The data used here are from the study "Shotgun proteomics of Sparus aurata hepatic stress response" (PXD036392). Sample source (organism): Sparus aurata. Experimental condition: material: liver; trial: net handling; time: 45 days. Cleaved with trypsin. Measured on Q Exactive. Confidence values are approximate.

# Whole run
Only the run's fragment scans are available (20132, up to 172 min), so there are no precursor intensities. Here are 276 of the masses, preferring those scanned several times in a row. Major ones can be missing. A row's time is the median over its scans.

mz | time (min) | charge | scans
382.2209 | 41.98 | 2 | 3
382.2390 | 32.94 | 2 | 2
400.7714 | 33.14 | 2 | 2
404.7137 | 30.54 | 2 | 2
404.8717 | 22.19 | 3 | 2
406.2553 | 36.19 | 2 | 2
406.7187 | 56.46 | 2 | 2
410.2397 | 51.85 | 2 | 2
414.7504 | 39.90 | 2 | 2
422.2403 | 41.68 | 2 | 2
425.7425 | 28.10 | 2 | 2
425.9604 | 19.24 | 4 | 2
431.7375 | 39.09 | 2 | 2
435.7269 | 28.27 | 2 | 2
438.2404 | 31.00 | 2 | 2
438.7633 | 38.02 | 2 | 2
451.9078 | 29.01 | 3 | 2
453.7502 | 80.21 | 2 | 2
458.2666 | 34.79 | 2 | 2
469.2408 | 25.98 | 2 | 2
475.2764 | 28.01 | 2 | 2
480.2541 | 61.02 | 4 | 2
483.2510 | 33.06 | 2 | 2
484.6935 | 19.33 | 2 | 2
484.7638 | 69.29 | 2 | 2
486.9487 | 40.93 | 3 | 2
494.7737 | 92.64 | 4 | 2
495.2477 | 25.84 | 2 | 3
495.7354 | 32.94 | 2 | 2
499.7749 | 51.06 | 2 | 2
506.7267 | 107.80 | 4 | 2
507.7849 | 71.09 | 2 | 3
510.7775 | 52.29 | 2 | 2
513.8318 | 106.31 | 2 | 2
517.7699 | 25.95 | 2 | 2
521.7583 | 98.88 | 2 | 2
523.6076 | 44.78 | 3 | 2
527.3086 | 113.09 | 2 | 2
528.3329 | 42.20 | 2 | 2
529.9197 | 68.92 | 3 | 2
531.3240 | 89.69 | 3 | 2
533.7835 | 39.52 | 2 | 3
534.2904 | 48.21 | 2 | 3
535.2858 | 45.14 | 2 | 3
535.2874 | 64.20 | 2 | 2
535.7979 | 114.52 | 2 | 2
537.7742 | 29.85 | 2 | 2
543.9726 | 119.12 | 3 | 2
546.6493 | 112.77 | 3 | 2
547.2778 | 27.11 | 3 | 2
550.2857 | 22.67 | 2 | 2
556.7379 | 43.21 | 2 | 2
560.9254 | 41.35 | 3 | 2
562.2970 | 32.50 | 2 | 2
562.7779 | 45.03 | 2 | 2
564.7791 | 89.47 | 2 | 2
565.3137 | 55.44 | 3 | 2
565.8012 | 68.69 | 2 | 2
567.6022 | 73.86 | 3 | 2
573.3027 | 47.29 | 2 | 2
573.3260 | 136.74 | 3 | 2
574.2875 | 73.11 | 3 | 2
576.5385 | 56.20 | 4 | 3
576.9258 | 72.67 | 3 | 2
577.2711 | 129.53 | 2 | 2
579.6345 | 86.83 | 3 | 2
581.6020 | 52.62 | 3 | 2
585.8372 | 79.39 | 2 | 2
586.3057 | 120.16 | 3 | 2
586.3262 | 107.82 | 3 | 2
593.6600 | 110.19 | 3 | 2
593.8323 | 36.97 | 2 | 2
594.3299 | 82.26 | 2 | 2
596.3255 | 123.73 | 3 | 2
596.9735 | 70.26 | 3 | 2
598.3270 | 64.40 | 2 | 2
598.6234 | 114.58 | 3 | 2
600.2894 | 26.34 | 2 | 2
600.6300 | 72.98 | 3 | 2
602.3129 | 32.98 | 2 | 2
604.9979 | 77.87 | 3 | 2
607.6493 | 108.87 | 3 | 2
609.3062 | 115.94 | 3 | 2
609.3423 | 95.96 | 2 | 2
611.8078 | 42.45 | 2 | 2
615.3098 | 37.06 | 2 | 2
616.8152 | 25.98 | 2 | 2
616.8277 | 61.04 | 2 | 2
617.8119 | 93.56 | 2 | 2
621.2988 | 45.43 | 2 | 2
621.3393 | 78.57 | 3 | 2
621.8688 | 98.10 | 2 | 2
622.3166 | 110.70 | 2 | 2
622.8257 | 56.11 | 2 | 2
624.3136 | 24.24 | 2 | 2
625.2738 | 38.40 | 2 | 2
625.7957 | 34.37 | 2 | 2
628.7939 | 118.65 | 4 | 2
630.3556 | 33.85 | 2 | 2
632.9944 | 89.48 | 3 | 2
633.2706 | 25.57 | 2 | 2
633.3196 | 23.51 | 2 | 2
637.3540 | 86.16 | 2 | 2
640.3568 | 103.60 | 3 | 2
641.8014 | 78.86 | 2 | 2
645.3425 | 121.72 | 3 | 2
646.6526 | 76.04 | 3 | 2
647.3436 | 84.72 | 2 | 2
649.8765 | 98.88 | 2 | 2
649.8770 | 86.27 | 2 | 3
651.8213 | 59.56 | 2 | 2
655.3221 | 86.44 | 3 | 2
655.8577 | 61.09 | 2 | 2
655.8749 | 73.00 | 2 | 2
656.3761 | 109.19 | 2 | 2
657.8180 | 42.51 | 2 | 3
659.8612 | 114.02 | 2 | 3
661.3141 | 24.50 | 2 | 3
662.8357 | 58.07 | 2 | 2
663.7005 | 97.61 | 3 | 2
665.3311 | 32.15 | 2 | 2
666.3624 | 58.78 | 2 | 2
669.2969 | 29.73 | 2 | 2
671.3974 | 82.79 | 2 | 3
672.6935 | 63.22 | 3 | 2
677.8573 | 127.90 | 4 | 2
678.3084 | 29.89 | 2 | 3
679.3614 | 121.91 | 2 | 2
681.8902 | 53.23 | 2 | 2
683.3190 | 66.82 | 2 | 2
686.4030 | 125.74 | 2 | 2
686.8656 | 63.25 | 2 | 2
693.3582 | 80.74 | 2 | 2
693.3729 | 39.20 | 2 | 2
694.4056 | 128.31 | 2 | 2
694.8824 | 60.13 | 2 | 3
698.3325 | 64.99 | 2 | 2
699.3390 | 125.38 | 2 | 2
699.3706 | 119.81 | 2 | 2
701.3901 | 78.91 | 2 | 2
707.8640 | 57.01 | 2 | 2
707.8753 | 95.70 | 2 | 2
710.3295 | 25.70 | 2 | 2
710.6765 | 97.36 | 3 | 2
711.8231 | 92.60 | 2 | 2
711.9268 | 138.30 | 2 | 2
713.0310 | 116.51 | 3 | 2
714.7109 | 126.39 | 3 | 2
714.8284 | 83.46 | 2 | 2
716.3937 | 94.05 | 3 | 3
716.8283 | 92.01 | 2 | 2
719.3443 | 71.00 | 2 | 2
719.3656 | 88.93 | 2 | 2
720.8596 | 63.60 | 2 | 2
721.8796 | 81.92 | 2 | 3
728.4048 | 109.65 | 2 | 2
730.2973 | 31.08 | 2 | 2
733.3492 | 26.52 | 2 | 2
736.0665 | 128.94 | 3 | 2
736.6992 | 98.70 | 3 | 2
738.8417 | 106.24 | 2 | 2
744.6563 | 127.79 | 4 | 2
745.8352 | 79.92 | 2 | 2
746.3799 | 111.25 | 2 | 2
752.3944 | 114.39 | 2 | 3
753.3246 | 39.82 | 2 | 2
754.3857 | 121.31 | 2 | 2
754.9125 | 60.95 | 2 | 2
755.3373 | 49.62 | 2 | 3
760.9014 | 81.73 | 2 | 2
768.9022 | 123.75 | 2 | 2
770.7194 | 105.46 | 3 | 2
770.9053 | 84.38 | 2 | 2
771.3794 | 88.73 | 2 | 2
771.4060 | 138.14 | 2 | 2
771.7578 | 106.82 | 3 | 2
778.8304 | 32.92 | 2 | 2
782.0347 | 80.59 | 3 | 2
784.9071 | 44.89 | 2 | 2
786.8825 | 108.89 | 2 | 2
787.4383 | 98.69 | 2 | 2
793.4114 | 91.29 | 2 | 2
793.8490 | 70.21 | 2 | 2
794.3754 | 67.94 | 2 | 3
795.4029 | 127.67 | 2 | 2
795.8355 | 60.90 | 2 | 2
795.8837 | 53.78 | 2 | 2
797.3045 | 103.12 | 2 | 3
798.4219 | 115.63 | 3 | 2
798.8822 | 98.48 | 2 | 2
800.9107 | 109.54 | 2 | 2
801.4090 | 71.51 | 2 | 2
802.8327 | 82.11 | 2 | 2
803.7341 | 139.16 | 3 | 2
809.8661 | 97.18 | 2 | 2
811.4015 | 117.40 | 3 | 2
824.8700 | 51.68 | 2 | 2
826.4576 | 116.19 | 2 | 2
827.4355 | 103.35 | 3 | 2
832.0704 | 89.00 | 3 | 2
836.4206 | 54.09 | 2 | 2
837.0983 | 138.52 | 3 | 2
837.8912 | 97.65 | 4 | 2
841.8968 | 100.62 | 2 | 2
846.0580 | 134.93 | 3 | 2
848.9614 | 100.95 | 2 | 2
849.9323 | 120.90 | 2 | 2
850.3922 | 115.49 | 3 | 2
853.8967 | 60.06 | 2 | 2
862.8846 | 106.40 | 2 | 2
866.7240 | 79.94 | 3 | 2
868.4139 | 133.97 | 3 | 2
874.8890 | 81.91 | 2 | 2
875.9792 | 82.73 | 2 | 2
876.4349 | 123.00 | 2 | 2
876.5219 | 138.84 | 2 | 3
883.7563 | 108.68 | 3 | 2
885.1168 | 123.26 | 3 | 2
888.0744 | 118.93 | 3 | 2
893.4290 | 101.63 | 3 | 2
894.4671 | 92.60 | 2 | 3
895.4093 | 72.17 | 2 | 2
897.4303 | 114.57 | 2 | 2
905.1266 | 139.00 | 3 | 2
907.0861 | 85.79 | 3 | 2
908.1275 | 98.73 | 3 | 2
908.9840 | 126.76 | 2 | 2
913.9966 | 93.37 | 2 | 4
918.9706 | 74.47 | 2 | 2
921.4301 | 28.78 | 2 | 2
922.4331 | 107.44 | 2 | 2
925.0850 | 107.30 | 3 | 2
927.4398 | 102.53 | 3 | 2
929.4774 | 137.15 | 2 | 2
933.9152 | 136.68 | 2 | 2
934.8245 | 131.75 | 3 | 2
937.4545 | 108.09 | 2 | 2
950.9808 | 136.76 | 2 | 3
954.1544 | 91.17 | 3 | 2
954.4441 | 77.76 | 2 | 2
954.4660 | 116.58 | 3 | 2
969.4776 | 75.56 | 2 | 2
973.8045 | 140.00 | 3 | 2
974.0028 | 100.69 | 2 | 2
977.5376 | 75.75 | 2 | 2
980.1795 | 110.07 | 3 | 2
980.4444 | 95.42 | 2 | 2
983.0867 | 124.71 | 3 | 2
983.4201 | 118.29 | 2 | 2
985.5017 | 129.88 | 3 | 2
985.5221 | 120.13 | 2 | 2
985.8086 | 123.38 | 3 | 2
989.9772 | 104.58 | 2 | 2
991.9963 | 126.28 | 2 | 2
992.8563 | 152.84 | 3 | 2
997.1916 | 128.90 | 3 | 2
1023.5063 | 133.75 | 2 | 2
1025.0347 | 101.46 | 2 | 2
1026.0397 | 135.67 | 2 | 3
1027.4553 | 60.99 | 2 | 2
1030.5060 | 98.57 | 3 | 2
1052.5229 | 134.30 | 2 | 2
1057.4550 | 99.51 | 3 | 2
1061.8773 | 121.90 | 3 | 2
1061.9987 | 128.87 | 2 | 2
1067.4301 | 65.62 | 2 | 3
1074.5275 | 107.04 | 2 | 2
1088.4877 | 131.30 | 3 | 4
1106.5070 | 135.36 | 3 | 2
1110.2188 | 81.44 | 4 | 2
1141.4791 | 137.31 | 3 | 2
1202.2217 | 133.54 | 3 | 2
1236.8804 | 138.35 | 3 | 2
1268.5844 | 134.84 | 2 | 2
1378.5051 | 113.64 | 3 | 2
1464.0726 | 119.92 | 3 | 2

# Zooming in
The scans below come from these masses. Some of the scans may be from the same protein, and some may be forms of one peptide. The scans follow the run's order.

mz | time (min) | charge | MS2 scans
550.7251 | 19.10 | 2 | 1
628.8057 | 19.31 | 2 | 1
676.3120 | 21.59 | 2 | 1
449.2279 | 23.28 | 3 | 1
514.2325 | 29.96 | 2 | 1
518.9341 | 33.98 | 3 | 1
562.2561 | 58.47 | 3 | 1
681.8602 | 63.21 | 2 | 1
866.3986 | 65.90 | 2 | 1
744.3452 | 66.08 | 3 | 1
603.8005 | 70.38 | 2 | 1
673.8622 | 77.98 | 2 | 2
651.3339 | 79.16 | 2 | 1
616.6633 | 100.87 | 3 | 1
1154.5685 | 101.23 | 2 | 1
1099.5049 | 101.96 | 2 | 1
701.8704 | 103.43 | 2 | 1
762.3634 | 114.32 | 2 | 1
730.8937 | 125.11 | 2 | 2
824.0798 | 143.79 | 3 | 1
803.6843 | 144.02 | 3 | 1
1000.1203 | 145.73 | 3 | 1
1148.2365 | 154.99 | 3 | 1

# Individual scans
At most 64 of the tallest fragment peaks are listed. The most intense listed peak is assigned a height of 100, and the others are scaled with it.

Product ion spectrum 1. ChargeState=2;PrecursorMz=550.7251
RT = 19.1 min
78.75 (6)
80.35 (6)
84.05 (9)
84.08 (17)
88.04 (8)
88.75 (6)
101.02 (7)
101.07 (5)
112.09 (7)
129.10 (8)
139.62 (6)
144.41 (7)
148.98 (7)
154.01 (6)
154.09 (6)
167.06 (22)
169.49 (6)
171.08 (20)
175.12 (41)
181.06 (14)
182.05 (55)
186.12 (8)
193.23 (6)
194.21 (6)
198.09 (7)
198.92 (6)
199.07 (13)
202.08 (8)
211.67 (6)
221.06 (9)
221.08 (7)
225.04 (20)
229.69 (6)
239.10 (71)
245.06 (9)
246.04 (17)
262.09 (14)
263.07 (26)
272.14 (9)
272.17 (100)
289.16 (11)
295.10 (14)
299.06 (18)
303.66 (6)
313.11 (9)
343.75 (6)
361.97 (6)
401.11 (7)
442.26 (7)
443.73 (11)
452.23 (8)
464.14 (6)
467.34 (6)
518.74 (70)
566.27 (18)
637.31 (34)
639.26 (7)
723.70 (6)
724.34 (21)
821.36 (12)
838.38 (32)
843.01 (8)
Proposed sequence: DM[Oxidation]NSANYNR (99%)
Assigned peaks: y1 at 175.12, y2 at 289.16, y3 at 452.23, y4 at 566.27, y5 at 637.31, y6 at 724.34, y7 at 838.38, b2 at 263.07, b4 at 464.14, y2-NH3 at 272.14, y7-NH3 at 821.36, b2-CH4SO at 199.07, b2-H2O at 245.06, b3-CH4SO at 313.11, a1 at 88.04, Imm-R-NH3 at 112.09

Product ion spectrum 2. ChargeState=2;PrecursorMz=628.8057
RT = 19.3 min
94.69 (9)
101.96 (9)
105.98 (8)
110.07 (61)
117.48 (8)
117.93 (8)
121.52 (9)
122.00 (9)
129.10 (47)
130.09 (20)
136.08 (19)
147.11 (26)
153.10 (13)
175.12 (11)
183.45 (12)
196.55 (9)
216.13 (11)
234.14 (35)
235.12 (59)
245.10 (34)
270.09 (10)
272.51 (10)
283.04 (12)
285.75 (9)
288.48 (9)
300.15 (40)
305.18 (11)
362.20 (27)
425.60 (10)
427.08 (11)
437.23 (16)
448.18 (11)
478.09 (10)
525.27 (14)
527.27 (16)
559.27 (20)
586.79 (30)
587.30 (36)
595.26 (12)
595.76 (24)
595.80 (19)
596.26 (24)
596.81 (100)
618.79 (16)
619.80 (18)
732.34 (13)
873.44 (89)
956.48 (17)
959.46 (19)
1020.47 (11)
Proposed sequence: RSNM[Oxidation]NIYGASK (99%)
Assigned peaks: y1 at 147.11, y2 at 234.14, y3 at 305.18, y4 at 362.20, y5 at 525.27, b6 at 732.34, y1-H2O at 129.10, y1-NH3 at 130.09, y2-H2O at 216.13, b9-CH4SO at 959.46, precursor-CH4SO 2+ at 596.81, precursor-H2O 2+ at 619.80, Imm-Y at 136.08

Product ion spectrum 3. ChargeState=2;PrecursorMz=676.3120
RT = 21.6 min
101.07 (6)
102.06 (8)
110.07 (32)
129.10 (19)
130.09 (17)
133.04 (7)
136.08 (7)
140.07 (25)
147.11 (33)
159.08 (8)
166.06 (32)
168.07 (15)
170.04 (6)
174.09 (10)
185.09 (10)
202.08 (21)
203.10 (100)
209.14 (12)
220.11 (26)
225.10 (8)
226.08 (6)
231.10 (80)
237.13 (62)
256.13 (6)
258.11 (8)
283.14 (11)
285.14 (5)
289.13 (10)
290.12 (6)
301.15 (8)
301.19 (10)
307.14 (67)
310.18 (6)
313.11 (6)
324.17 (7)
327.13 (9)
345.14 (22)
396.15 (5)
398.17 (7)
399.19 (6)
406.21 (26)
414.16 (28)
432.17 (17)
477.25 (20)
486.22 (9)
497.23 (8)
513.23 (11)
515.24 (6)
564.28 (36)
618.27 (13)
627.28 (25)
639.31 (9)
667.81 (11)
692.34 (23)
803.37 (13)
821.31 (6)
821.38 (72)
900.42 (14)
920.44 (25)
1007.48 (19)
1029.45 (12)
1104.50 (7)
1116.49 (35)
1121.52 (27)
Proposed sequence: TENSVEQSAVC[Carbamidomethyl]K (99%)
Assigned peaks: y1 at 147.11, y2 at 307.14, y3 at 406.21, y4 at 477.25, y5 at 564.28, y6 at 692.34, y7 at 821.38, y8 at 920.44, y9 at 1007.48, y10 at 1121.52, b2 at 231.10, b3 at 345.14, b4 at 432.17, y1-H2O at 129.10, y1-NH3 at 130.09, y2-H2O at 289.13, y2-NH3 at 290.12, y7-H2O at 803.37, y10-NH3 at 1104.50, b3-H2O at 327.13, b4-H2O at 414.16, b5-H2O at 513.23, a2 at 203.10, int. SA at 159.08, int. NS-CO at 174.09, int. NS at 202.08, int. EQ at 258.11, int. NSV-H2O at 283.14, int. NSV at 301.15, Imm-Q at 101.07, Imm-E at 102.06, Imm-C(cam) at 133.04

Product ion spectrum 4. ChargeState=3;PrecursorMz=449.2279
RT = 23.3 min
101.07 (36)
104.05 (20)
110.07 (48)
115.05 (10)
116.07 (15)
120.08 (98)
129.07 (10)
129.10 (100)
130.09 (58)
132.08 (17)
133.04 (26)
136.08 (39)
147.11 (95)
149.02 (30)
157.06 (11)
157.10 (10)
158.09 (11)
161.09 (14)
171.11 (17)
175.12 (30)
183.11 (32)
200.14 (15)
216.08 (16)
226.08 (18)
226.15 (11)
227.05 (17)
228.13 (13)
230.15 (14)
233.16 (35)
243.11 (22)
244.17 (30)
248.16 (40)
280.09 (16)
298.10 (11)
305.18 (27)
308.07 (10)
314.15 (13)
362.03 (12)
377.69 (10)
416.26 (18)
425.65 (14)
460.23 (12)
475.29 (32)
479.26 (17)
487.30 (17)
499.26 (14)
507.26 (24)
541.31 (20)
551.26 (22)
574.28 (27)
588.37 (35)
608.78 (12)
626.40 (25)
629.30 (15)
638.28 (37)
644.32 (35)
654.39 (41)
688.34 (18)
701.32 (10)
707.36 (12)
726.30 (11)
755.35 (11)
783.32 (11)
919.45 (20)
Proposed sequence: LNQAFQHC[Carbamidomethyl]VTK (99%)
Assigned peaks: y1 at 147.11, y2 at 248.16, y4 at 507.26, y5 at 644.32, y7 at 919.45, y7 2+ at 460.23, b2 at 228.13, y1-H2O at 129.10, y1-NH3 at 130.09, y2-H2O at 230.15, y2-NH3 2+ at 116.07, y5-NH3 2+ at 314.15, y6-NH3 at 755.35, y6-H2O 2+ at 377.69, y9-NH3 2+ at 551.26, a2 at 200.14, Imm-Q at 101.07, Imm-H at 110.07, Imm-F at 120.08, Imm-C(cam) at 133.04

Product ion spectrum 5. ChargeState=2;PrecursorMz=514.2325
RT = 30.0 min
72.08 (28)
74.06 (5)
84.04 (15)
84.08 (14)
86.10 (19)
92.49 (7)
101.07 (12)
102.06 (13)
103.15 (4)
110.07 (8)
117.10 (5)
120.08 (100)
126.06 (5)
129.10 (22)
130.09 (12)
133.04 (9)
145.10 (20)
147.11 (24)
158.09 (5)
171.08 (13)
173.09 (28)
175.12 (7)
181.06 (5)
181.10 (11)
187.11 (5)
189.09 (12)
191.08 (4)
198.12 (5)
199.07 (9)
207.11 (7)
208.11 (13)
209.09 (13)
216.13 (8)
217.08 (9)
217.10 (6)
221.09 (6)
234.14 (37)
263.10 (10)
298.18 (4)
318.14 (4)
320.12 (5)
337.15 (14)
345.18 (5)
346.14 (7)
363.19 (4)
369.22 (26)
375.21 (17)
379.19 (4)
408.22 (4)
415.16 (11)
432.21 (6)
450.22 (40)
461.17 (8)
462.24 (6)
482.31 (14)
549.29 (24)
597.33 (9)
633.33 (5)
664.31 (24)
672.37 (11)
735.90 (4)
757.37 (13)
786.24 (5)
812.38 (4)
Proposed sequence: ESFDVSESK (99%)
Assigned peaks: y1 at 147.11, y2 at 234.14, y3 at 363.19, y4 at 450.22, y5 at 549.29, y6 at 664.31, b2 at 217.08, y1-H2O at 129.10, y1-NH3 at 130.09, y2-H2O at 216.13, y3-H2O at 345.18, y4-H2O at 432.21, y4-NH3 2+ at 217.10, b2-H2O at 199.07, b3-H2O at 346.14, b4-H2O at 461.17, a1 at 102.06, a2 at 189.09, int. VS at 187.11, int. FD at 263.10, Imm-V at 72.08, Imm-E-H2O at 84.04, Imm-K-NH3 at 84.08, Imm-F at 120.08
Further peaks fit a co-eluting peptide: TAVC[Carbamidomethyl]DIPPR/2 at m/z 514.76, with b2 at 173.09, y1 at 175.12, y3 at 369.22, y4 at 482.31, y5 at 597.33, y6 at 757.37

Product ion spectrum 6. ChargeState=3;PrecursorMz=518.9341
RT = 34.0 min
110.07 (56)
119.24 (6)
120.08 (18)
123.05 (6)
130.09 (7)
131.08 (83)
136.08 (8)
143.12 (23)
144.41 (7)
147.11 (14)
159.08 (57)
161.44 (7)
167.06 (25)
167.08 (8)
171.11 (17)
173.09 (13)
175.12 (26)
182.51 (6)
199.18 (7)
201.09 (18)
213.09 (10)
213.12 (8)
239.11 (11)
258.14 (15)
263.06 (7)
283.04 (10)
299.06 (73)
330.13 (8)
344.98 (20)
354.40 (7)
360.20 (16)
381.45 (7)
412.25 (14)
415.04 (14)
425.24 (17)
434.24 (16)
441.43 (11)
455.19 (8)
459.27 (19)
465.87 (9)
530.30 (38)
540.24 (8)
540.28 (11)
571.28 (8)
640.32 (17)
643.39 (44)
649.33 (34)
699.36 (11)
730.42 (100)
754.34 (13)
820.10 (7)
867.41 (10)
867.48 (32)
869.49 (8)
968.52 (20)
Proposed sequence: SAVAEETHSLAVNAR (99%)
Assigned peaks: y1 at 175.12, y3 at 360.20, y4 at 459.27, y5 at 530.30, y6 at 643.39, y7 at 730.42, y8 at 867.48, y8 2+ at 434.24, y9 at 968.52, y12 2+ at 649.33, b2 at 159.08, b3 at 258.14, y8-H2O 2+ at 425.24, y10-H2O 2+ at 540.28, y12-H2O 2+ at 640.32, a2 at 131.08, int. AV-CO at 143.12, int. AV at 171.11, int. AE-CO at 173.09, int. AE at 201.09, int. TH at 239.11, int. AEE at 330.13, int. ETHS at 455.19, Imm-H at 110.07

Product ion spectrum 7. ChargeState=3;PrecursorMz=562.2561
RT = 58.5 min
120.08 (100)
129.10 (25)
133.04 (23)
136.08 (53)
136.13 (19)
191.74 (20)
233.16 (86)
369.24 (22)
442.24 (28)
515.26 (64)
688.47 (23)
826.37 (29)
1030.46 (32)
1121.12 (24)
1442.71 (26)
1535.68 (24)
Proposed sequence: FLYAC[Carbamidomethyl]GFSSHPNER (60%) / something else (40%)
Assigned peaks: y4 at 515.26, y7 at 826.37, y9 at 1030.46, a2 at 233.16, Imm-F at 120.08, Imm-C(cam) at 133.04, Imm-Y at 136.08

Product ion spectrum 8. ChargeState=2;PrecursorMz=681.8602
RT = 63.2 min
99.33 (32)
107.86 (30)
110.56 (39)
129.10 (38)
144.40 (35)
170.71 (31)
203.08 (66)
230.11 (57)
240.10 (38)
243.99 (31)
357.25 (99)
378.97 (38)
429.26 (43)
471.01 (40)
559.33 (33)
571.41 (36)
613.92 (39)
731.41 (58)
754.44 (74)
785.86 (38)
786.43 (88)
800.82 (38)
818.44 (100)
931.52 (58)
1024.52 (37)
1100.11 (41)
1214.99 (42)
Proposed sequence: MATQLSGAVM[Oxidation]PIK (90%)
Assigned peaks: y3 at 357.25, y7 at 731.41, y8 at 818.44, y9 at 931.52, b2 at 203.08, y1-H2O at 129.10, y8-CH4SO at 754.44

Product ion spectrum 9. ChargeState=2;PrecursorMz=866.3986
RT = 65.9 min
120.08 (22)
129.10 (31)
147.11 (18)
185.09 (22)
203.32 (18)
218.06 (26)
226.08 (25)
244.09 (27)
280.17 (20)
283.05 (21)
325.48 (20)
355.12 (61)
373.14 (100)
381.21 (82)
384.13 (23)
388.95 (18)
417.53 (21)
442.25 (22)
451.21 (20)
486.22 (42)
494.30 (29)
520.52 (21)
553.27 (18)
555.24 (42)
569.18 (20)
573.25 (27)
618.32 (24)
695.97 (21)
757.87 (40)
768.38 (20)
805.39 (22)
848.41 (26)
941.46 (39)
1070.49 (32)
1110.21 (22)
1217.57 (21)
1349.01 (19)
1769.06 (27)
Proposed sequence: GC[Carbamidomethyl]PSLFEHWQSQQK (90%)
Assigned peaks: y1 at 147.11, y5 at 618.32, y7 at 941.46, y8 at 1070.49, y9 at 1217.57, y12 2+ at 757.87, b2 at 218.06, y1-H2O at 129.10, b4-H2O at 384.13, Imm-F at 120.08

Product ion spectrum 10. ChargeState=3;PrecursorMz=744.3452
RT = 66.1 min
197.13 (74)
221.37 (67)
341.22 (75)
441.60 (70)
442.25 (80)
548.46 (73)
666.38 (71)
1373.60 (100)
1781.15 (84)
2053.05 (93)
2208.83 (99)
Proposed sequence: QLVPGSEFPLHQENSNM[Oxidation]C[Carbamidomethyl]K (60%) / something else (40%)
Assigned peaks: y11 at 1373.60, b3 at 341.22

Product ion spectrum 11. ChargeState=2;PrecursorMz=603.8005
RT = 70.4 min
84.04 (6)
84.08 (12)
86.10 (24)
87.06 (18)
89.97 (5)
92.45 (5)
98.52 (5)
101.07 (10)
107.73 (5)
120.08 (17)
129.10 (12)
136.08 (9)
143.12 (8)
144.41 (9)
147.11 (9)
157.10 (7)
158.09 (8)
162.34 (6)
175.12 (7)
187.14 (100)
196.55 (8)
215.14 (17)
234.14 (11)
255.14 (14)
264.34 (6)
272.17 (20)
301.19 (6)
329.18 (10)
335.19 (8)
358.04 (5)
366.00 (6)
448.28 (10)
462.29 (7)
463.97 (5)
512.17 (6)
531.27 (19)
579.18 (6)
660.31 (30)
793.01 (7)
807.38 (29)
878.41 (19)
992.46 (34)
Proposed sequence: TLNAFEQMPR (99%)
Assigned peaks: y1 at 175.12, y2 at 272.17, y4 at 531.27, y5 at 660.31, y6 at 807.38, y7 at 878.41, y8 at 992.46, b2 at 215.14, b3 at 329.18, y1-NH3 at 158.09, y2-NH3 at 255.14, a2 at 187.14, a3 at 301.19, Imm-E-H2O at 84.04, Imm-L/I at 86.10, Imm-N at 87.06, Imm-Q at 101.07, Imm-F at 120.08

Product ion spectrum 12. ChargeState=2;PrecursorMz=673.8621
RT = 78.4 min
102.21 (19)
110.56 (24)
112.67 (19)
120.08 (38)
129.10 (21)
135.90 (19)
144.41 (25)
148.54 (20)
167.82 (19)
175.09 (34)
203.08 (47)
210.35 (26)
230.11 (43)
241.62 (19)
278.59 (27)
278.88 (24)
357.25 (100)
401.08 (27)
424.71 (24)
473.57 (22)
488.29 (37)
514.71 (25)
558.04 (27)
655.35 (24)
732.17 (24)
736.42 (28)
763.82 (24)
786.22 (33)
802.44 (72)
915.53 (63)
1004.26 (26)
Relative to scan 8, the neutral mass is about 16.00 Da lighter. Recurring here: that scan's b2 and y3. Moved by the same mass: scan 8's y8 to 802.44, y9 to 915.53.
Proposed sequence: MATQLSGAVMPIK (90%)
Assigned peaks: y3 at 357.25, y4 at 488.29, y8 at 802.44, y9 at 915.53, b2 at 203.08, y1-H2O at 129.10, a2 at 175.09

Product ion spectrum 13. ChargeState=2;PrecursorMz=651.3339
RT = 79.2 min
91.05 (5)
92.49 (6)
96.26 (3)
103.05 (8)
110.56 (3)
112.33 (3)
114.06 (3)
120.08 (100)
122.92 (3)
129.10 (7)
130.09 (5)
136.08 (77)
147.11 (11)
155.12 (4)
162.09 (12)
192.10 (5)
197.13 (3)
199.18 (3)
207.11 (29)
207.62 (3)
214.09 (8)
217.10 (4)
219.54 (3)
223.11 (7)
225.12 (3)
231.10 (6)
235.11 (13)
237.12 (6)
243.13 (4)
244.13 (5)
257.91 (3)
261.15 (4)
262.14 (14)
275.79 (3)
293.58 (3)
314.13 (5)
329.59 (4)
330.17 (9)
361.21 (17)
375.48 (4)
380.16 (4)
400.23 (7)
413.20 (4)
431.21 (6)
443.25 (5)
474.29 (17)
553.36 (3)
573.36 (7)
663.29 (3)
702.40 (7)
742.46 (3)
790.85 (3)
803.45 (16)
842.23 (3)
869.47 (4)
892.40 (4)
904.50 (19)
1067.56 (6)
Proposed sequence: FSYTTEVLVDK (99%)
Assigned peaks: y1 at 147.11, y2 at 262.14, y3 at 361.21, y4 at 474.29, y5 at 573.36, y6 at 702.40, y7 at 803.45, y8 at 904.50, y9 at 1067.56, b2 at 235.11, y1-H2O at 129.10, y1-NH3 at 130.09, y2-H2O at 244.13, b2-H2O at 217.10, b3-H2O at 380.16, a2 at 207.11, int. TE at 231.10, int. TEV at 330.17, int. TTEV at 431.21, int. TEVL at 443.25, Imm-F at 120.08, Imm-Y at 136.08

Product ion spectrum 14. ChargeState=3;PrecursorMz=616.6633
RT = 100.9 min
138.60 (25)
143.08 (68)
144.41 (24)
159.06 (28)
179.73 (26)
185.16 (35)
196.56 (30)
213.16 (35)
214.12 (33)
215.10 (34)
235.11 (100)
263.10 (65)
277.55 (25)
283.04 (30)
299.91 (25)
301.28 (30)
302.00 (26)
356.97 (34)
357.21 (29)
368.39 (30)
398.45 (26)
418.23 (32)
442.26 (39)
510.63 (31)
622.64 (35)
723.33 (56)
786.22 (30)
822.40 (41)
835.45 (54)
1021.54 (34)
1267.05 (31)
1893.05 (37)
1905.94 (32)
Proposed sequence: AAAADVILSSNPSYIEVK (60%) / something else (40%)
Assigned peaks: y7 at 835.45, y7 2+ at 418.23, b2 at 143.08, b3 at 214.12, y3-H2O at 357.21

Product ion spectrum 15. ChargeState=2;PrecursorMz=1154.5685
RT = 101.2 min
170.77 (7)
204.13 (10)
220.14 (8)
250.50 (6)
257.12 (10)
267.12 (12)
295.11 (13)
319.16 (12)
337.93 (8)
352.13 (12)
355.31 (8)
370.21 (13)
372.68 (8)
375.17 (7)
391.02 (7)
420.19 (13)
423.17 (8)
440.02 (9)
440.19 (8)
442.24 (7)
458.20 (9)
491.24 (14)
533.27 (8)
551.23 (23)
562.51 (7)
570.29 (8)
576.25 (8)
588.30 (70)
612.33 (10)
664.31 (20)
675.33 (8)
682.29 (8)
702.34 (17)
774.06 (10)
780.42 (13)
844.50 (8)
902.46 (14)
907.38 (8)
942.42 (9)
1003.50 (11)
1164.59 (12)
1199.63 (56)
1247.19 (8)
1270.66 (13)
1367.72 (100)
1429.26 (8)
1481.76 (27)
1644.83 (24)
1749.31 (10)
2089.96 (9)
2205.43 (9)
Proposed sequence: C[Carbamidomethyl]FSRLDWPVRTLSFSHDGK (60%) / something else (40%)
Assigned peaks: y2 at 204.13, y3 at 319.16, y14 at 1644.83, b4 at 551.23, b5 at 664.31

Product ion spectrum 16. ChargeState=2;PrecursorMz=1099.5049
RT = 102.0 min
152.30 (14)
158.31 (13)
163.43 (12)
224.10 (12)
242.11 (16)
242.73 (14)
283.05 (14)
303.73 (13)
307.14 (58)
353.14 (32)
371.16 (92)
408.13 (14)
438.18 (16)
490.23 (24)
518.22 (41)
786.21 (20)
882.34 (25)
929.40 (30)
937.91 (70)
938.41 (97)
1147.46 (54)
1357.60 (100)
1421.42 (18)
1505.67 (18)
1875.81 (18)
Proposed sequence: [Gln->pyro-Glu]-QLVPGSEFPLHQENSNMC[Carbamidomethyl]K (90%)
Assigned peaks: y2 at 307.14, y3 at 438.18, y7 at 882.34, y9 at 1147.46, y11 at 1357.60, y16 2+ at 937.91, y16-NH3 2+ at 929.40, int. PGS-H2O at 224.10, int. PGS at 242.11, int. PGSE at 371.16, int. PGSEF at 518.22, y16 2+ M+1 at 938.41

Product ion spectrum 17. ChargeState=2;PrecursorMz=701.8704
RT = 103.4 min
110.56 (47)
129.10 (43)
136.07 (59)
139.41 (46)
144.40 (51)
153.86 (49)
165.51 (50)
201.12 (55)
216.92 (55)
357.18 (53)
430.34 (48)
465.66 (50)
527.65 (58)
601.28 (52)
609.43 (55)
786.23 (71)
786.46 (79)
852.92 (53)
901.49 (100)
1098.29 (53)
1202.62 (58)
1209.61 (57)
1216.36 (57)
Proposed sequence: ISSDVDVNLVWR (90%)
Assigned peaks: y6 at 786.46, y7 at 901.49, y10 at 1202.62, b2 at 201.12

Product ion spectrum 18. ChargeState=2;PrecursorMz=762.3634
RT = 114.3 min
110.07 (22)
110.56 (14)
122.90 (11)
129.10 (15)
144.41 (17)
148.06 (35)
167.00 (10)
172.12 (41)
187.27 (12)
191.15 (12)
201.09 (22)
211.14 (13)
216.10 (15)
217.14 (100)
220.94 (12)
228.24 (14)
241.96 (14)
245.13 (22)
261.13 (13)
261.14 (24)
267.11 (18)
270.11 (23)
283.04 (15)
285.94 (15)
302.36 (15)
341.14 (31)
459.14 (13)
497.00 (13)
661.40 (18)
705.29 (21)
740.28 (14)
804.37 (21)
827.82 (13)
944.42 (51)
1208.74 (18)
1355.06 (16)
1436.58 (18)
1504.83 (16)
Proposed sequence: MLGAYFHEVSQLE (90%)
Assigned peaks: y1 at 148.06, y2 at 261.14, b2 at 245.13, a2 at 217.14, Imm-H at 110.07

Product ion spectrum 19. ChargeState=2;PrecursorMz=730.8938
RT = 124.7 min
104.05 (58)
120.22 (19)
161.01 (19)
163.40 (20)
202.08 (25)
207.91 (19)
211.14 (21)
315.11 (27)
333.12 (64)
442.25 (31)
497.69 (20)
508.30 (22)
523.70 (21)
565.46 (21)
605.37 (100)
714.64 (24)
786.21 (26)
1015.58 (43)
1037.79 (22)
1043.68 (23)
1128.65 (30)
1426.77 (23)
Proposed sequence: NSMLPEAIPIFTK (90%)
Assigned peaks: y5 at 605.37, y9 at 1015.58, y9 2+ at 508.30, y10 at 1128.65, b2 at 202.08, b3 at 333.12, b3-H2O at 315.11, int. LP at 211.14, Imm-M at 104.05

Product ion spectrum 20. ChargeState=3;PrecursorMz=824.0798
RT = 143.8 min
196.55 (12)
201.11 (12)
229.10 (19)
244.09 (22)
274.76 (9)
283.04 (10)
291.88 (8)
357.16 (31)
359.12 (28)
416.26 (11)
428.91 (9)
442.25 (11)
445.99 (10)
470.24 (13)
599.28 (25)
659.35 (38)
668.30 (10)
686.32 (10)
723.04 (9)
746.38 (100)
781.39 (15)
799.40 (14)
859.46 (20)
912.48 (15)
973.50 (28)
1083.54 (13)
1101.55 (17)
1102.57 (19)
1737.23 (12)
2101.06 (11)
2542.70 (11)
Proposed sequence: PMQIESIIDQDVQNLSGGELQR (99%)
Assigned peaks: y3 at 416.26, y6 at 659.35, y7 at 746.38, y8 at 859.46, y9 at 973.50, y10 at 1101.55, b2 at 229.10, b3 at 357.16, b4 at 470.24, b5 at 599.28, b6 at 686.32, b7 at 799.40, b8 at 912.48, y10-H2O at 1083.54, b6-H2O at 668.30, b7-H2O at 781.39, a2 at 201.11, a4 at 442.25, int. DQ at 244.09, int. DQD at 359.12

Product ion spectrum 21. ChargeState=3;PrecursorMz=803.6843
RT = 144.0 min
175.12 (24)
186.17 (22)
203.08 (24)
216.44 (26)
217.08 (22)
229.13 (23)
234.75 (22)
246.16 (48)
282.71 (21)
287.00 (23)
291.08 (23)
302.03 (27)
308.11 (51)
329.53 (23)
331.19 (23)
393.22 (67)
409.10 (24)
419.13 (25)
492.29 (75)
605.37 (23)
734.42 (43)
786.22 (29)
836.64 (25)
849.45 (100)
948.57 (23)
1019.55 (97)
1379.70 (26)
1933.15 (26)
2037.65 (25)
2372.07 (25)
Proposed sequence: FC[Carbamidomethyl]FEGMEESGSEGLDELVFAR (99%)
Assigned peaks: y1 at 175.12, y2 at 246.16, y3 at 393.22, y4 at 492.29, y5 at 605.37, y6 at 734.42, y7 at 849.45, y9 at 1019.55, b2 at 308.11, y2-NH3 at 229.13, int. ES at 217.08

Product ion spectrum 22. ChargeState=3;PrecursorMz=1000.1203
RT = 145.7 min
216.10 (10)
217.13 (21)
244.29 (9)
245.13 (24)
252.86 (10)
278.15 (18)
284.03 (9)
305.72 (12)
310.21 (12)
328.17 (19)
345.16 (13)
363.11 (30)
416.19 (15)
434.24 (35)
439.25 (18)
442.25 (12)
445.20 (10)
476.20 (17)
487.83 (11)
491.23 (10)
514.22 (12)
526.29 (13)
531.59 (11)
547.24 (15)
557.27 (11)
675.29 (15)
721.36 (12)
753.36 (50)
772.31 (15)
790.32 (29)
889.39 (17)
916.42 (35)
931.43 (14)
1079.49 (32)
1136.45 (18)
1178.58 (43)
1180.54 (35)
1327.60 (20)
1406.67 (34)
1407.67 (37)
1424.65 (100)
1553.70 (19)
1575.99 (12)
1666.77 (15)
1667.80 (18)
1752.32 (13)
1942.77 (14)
Proposed sequence: MAC[Carbamidomethyl]LAQDVC[Carbamidomethyl]SPVLEPFTYYGFDGVMK (99%)
Assigned peaks: y2 at 278.15, y4 at 434.24, y7 at 753.36, y8 at 916.42, y9 at 1079.49, y10 at 1180.54, y11 at 1327.60, y12 at 1424.65, y13 at 1553.70, y14 at 1666.77, b3 at 363.11, b4 at 476.20, b5 at 547.24, b6 at 675.29, b7 at 790.32, b8 at 889.39, b10 at 1136.45, b7-H2O at 772.31, int. PF-CO at 217.13, int. PF at 245.13, int. PVL at 310.21, int. AC[Carbamidomethyl]L at 345.16, int. AC[Carbamidomethyl]LA at 416.19, int. PVLE at 439.25

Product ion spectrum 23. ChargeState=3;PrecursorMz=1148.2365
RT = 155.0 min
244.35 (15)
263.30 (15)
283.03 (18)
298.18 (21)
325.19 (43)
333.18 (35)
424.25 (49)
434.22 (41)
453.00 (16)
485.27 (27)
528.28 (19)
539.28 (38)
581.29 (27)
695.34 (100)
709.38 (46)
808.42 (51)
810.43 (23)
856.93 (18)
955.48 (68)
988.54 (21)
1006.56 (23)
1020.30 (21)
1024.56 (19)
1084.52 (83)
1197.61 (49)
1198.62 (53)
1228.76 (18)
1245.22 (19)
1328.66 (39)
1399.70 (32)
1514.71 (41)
Proposed sequence: TTLPQVVDAVTSSQTEASLDAMLEFLNFTDAK (90%)
Assigned peaks: y3 at 333.18, y4 at 434.22, y5 at 581.29, y6 at 695.34, y7 at 808.42, y8 at 955.48, y9 at 1084.52, y10 at 1197.61, y11 at 1328.66, y12 at 1399.70, y13 at 1514.71, b10 at 1024.56, b3-H2O at 298.18, b10-H2O at 1006.56, int. PQV at 325.19, int. PQVV at 424.25, int. PQVVD at 539.28, y10 M+1 at 1198.62

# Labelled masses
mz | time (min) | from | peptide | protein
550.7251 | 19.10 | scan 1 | DM[Oxidation]NSANYNR | MTTP
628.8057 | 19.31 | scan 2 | RSNM[Oxidation]NIYGASK | MTTP
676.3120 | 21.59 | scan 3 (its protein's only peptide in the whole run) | TENSVEQSAVC[Carbamidomethyl]K | SLC16A6 (rests on one peptide)
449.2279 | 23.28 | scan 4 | LNQAFQHC[Carbamidomethyl]VTK | ido1
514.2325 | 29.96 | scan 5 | ESFDVSESK | AOC3
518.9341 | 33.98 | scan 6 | SAVAEETHSLAVNAR | MTTP
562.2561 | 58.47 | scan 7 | FLYAC[Carbamidomethyl]GFSSHPNER (uncertain) | MTTP, if the peptide is right
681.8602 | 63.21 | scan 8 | MATQLSGAVM[Oxidation]PIK | RPL13
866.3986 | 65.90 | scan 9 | GC[Carbamidomethyl]PSLFEHWQSQQK | MTTP
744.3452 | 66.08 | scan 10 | QLVPGSEFPLHQENSNM[Oxidation]C[Carbamidomethyl]K (uncertain) | MTTP, if the peptide is right
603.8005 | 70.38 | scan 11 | TLNAFEQMPR | AOC3
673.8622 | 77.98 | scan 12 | MATQLSGAVMPIK | RPL13
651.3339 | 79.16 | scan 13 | FSYTTEVLVDK | MTTP
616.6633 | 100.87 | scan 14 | AAAADVILSSNPSYIEVK (uncertain) | MTTP, if the peptide is right
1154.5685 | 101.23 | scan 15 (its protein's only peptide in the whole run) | C[Carbamidomethyl]FSRLDWPVRTLSFSHDGK (uncertain) | THOC3, if the peptide is right (rests on one peptide)
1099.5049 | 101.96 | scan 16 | [Gln->pyro-Glu]-QLVPGSEFPLHQENSNMC[Carbamidomethyl]K | MTTP
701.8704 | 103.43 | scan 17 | ISSDVDVNLVWR | MTTP
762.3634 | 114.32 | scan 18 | MLGAYFHEVSQLE | CNDP2
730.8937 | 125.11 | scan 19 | NSMLPEAIPIFTK | MTTP
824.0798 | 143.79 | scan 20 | PMQIESIIDQDVQNLSGGELQR | ABCE1
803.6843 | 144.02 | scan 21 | FC[Carbamidomethyl]FEGMEESGSEGLDELVFAR | CNDP2
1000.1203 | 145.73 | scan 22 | MAC[Carbamidomethyl]LAQDVC[Carbamidomethyl]SPVLEPFTYYGFDGVMK | AOC3
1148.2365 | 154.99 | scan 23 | TTLPQVVDAVTSSQTEASLDAMLEFLNFTDAK | MTTP

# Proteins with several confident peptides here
- Scans 1, 2, 6, 9, 13, 16, 17, 19 and 23: 9 peptides of Microsomal triglyceride transfer protein (MTTP, A0A671WSY9). These scans cover residues 42-52, 65-76, 235-249, 306-319, 360-391, 485-497, 605-613, 651-661 and 868-886 of its 893 residues. Scans 7, 10 and 14 may belong here too.
- Scans 5, 11 and 22: 3 peptides of Amine oxidase (AOC3, A0A671UNM2). These scans cover residues 246-264 and 783-808 of its 811 residues.
- Scans 18 and 21: 2 peptides of Cytosolic non-specific dipeptidase (CNDP2, A0A671W6L7). These scans cover residues 160-180 and 462-474 of its 474 residues.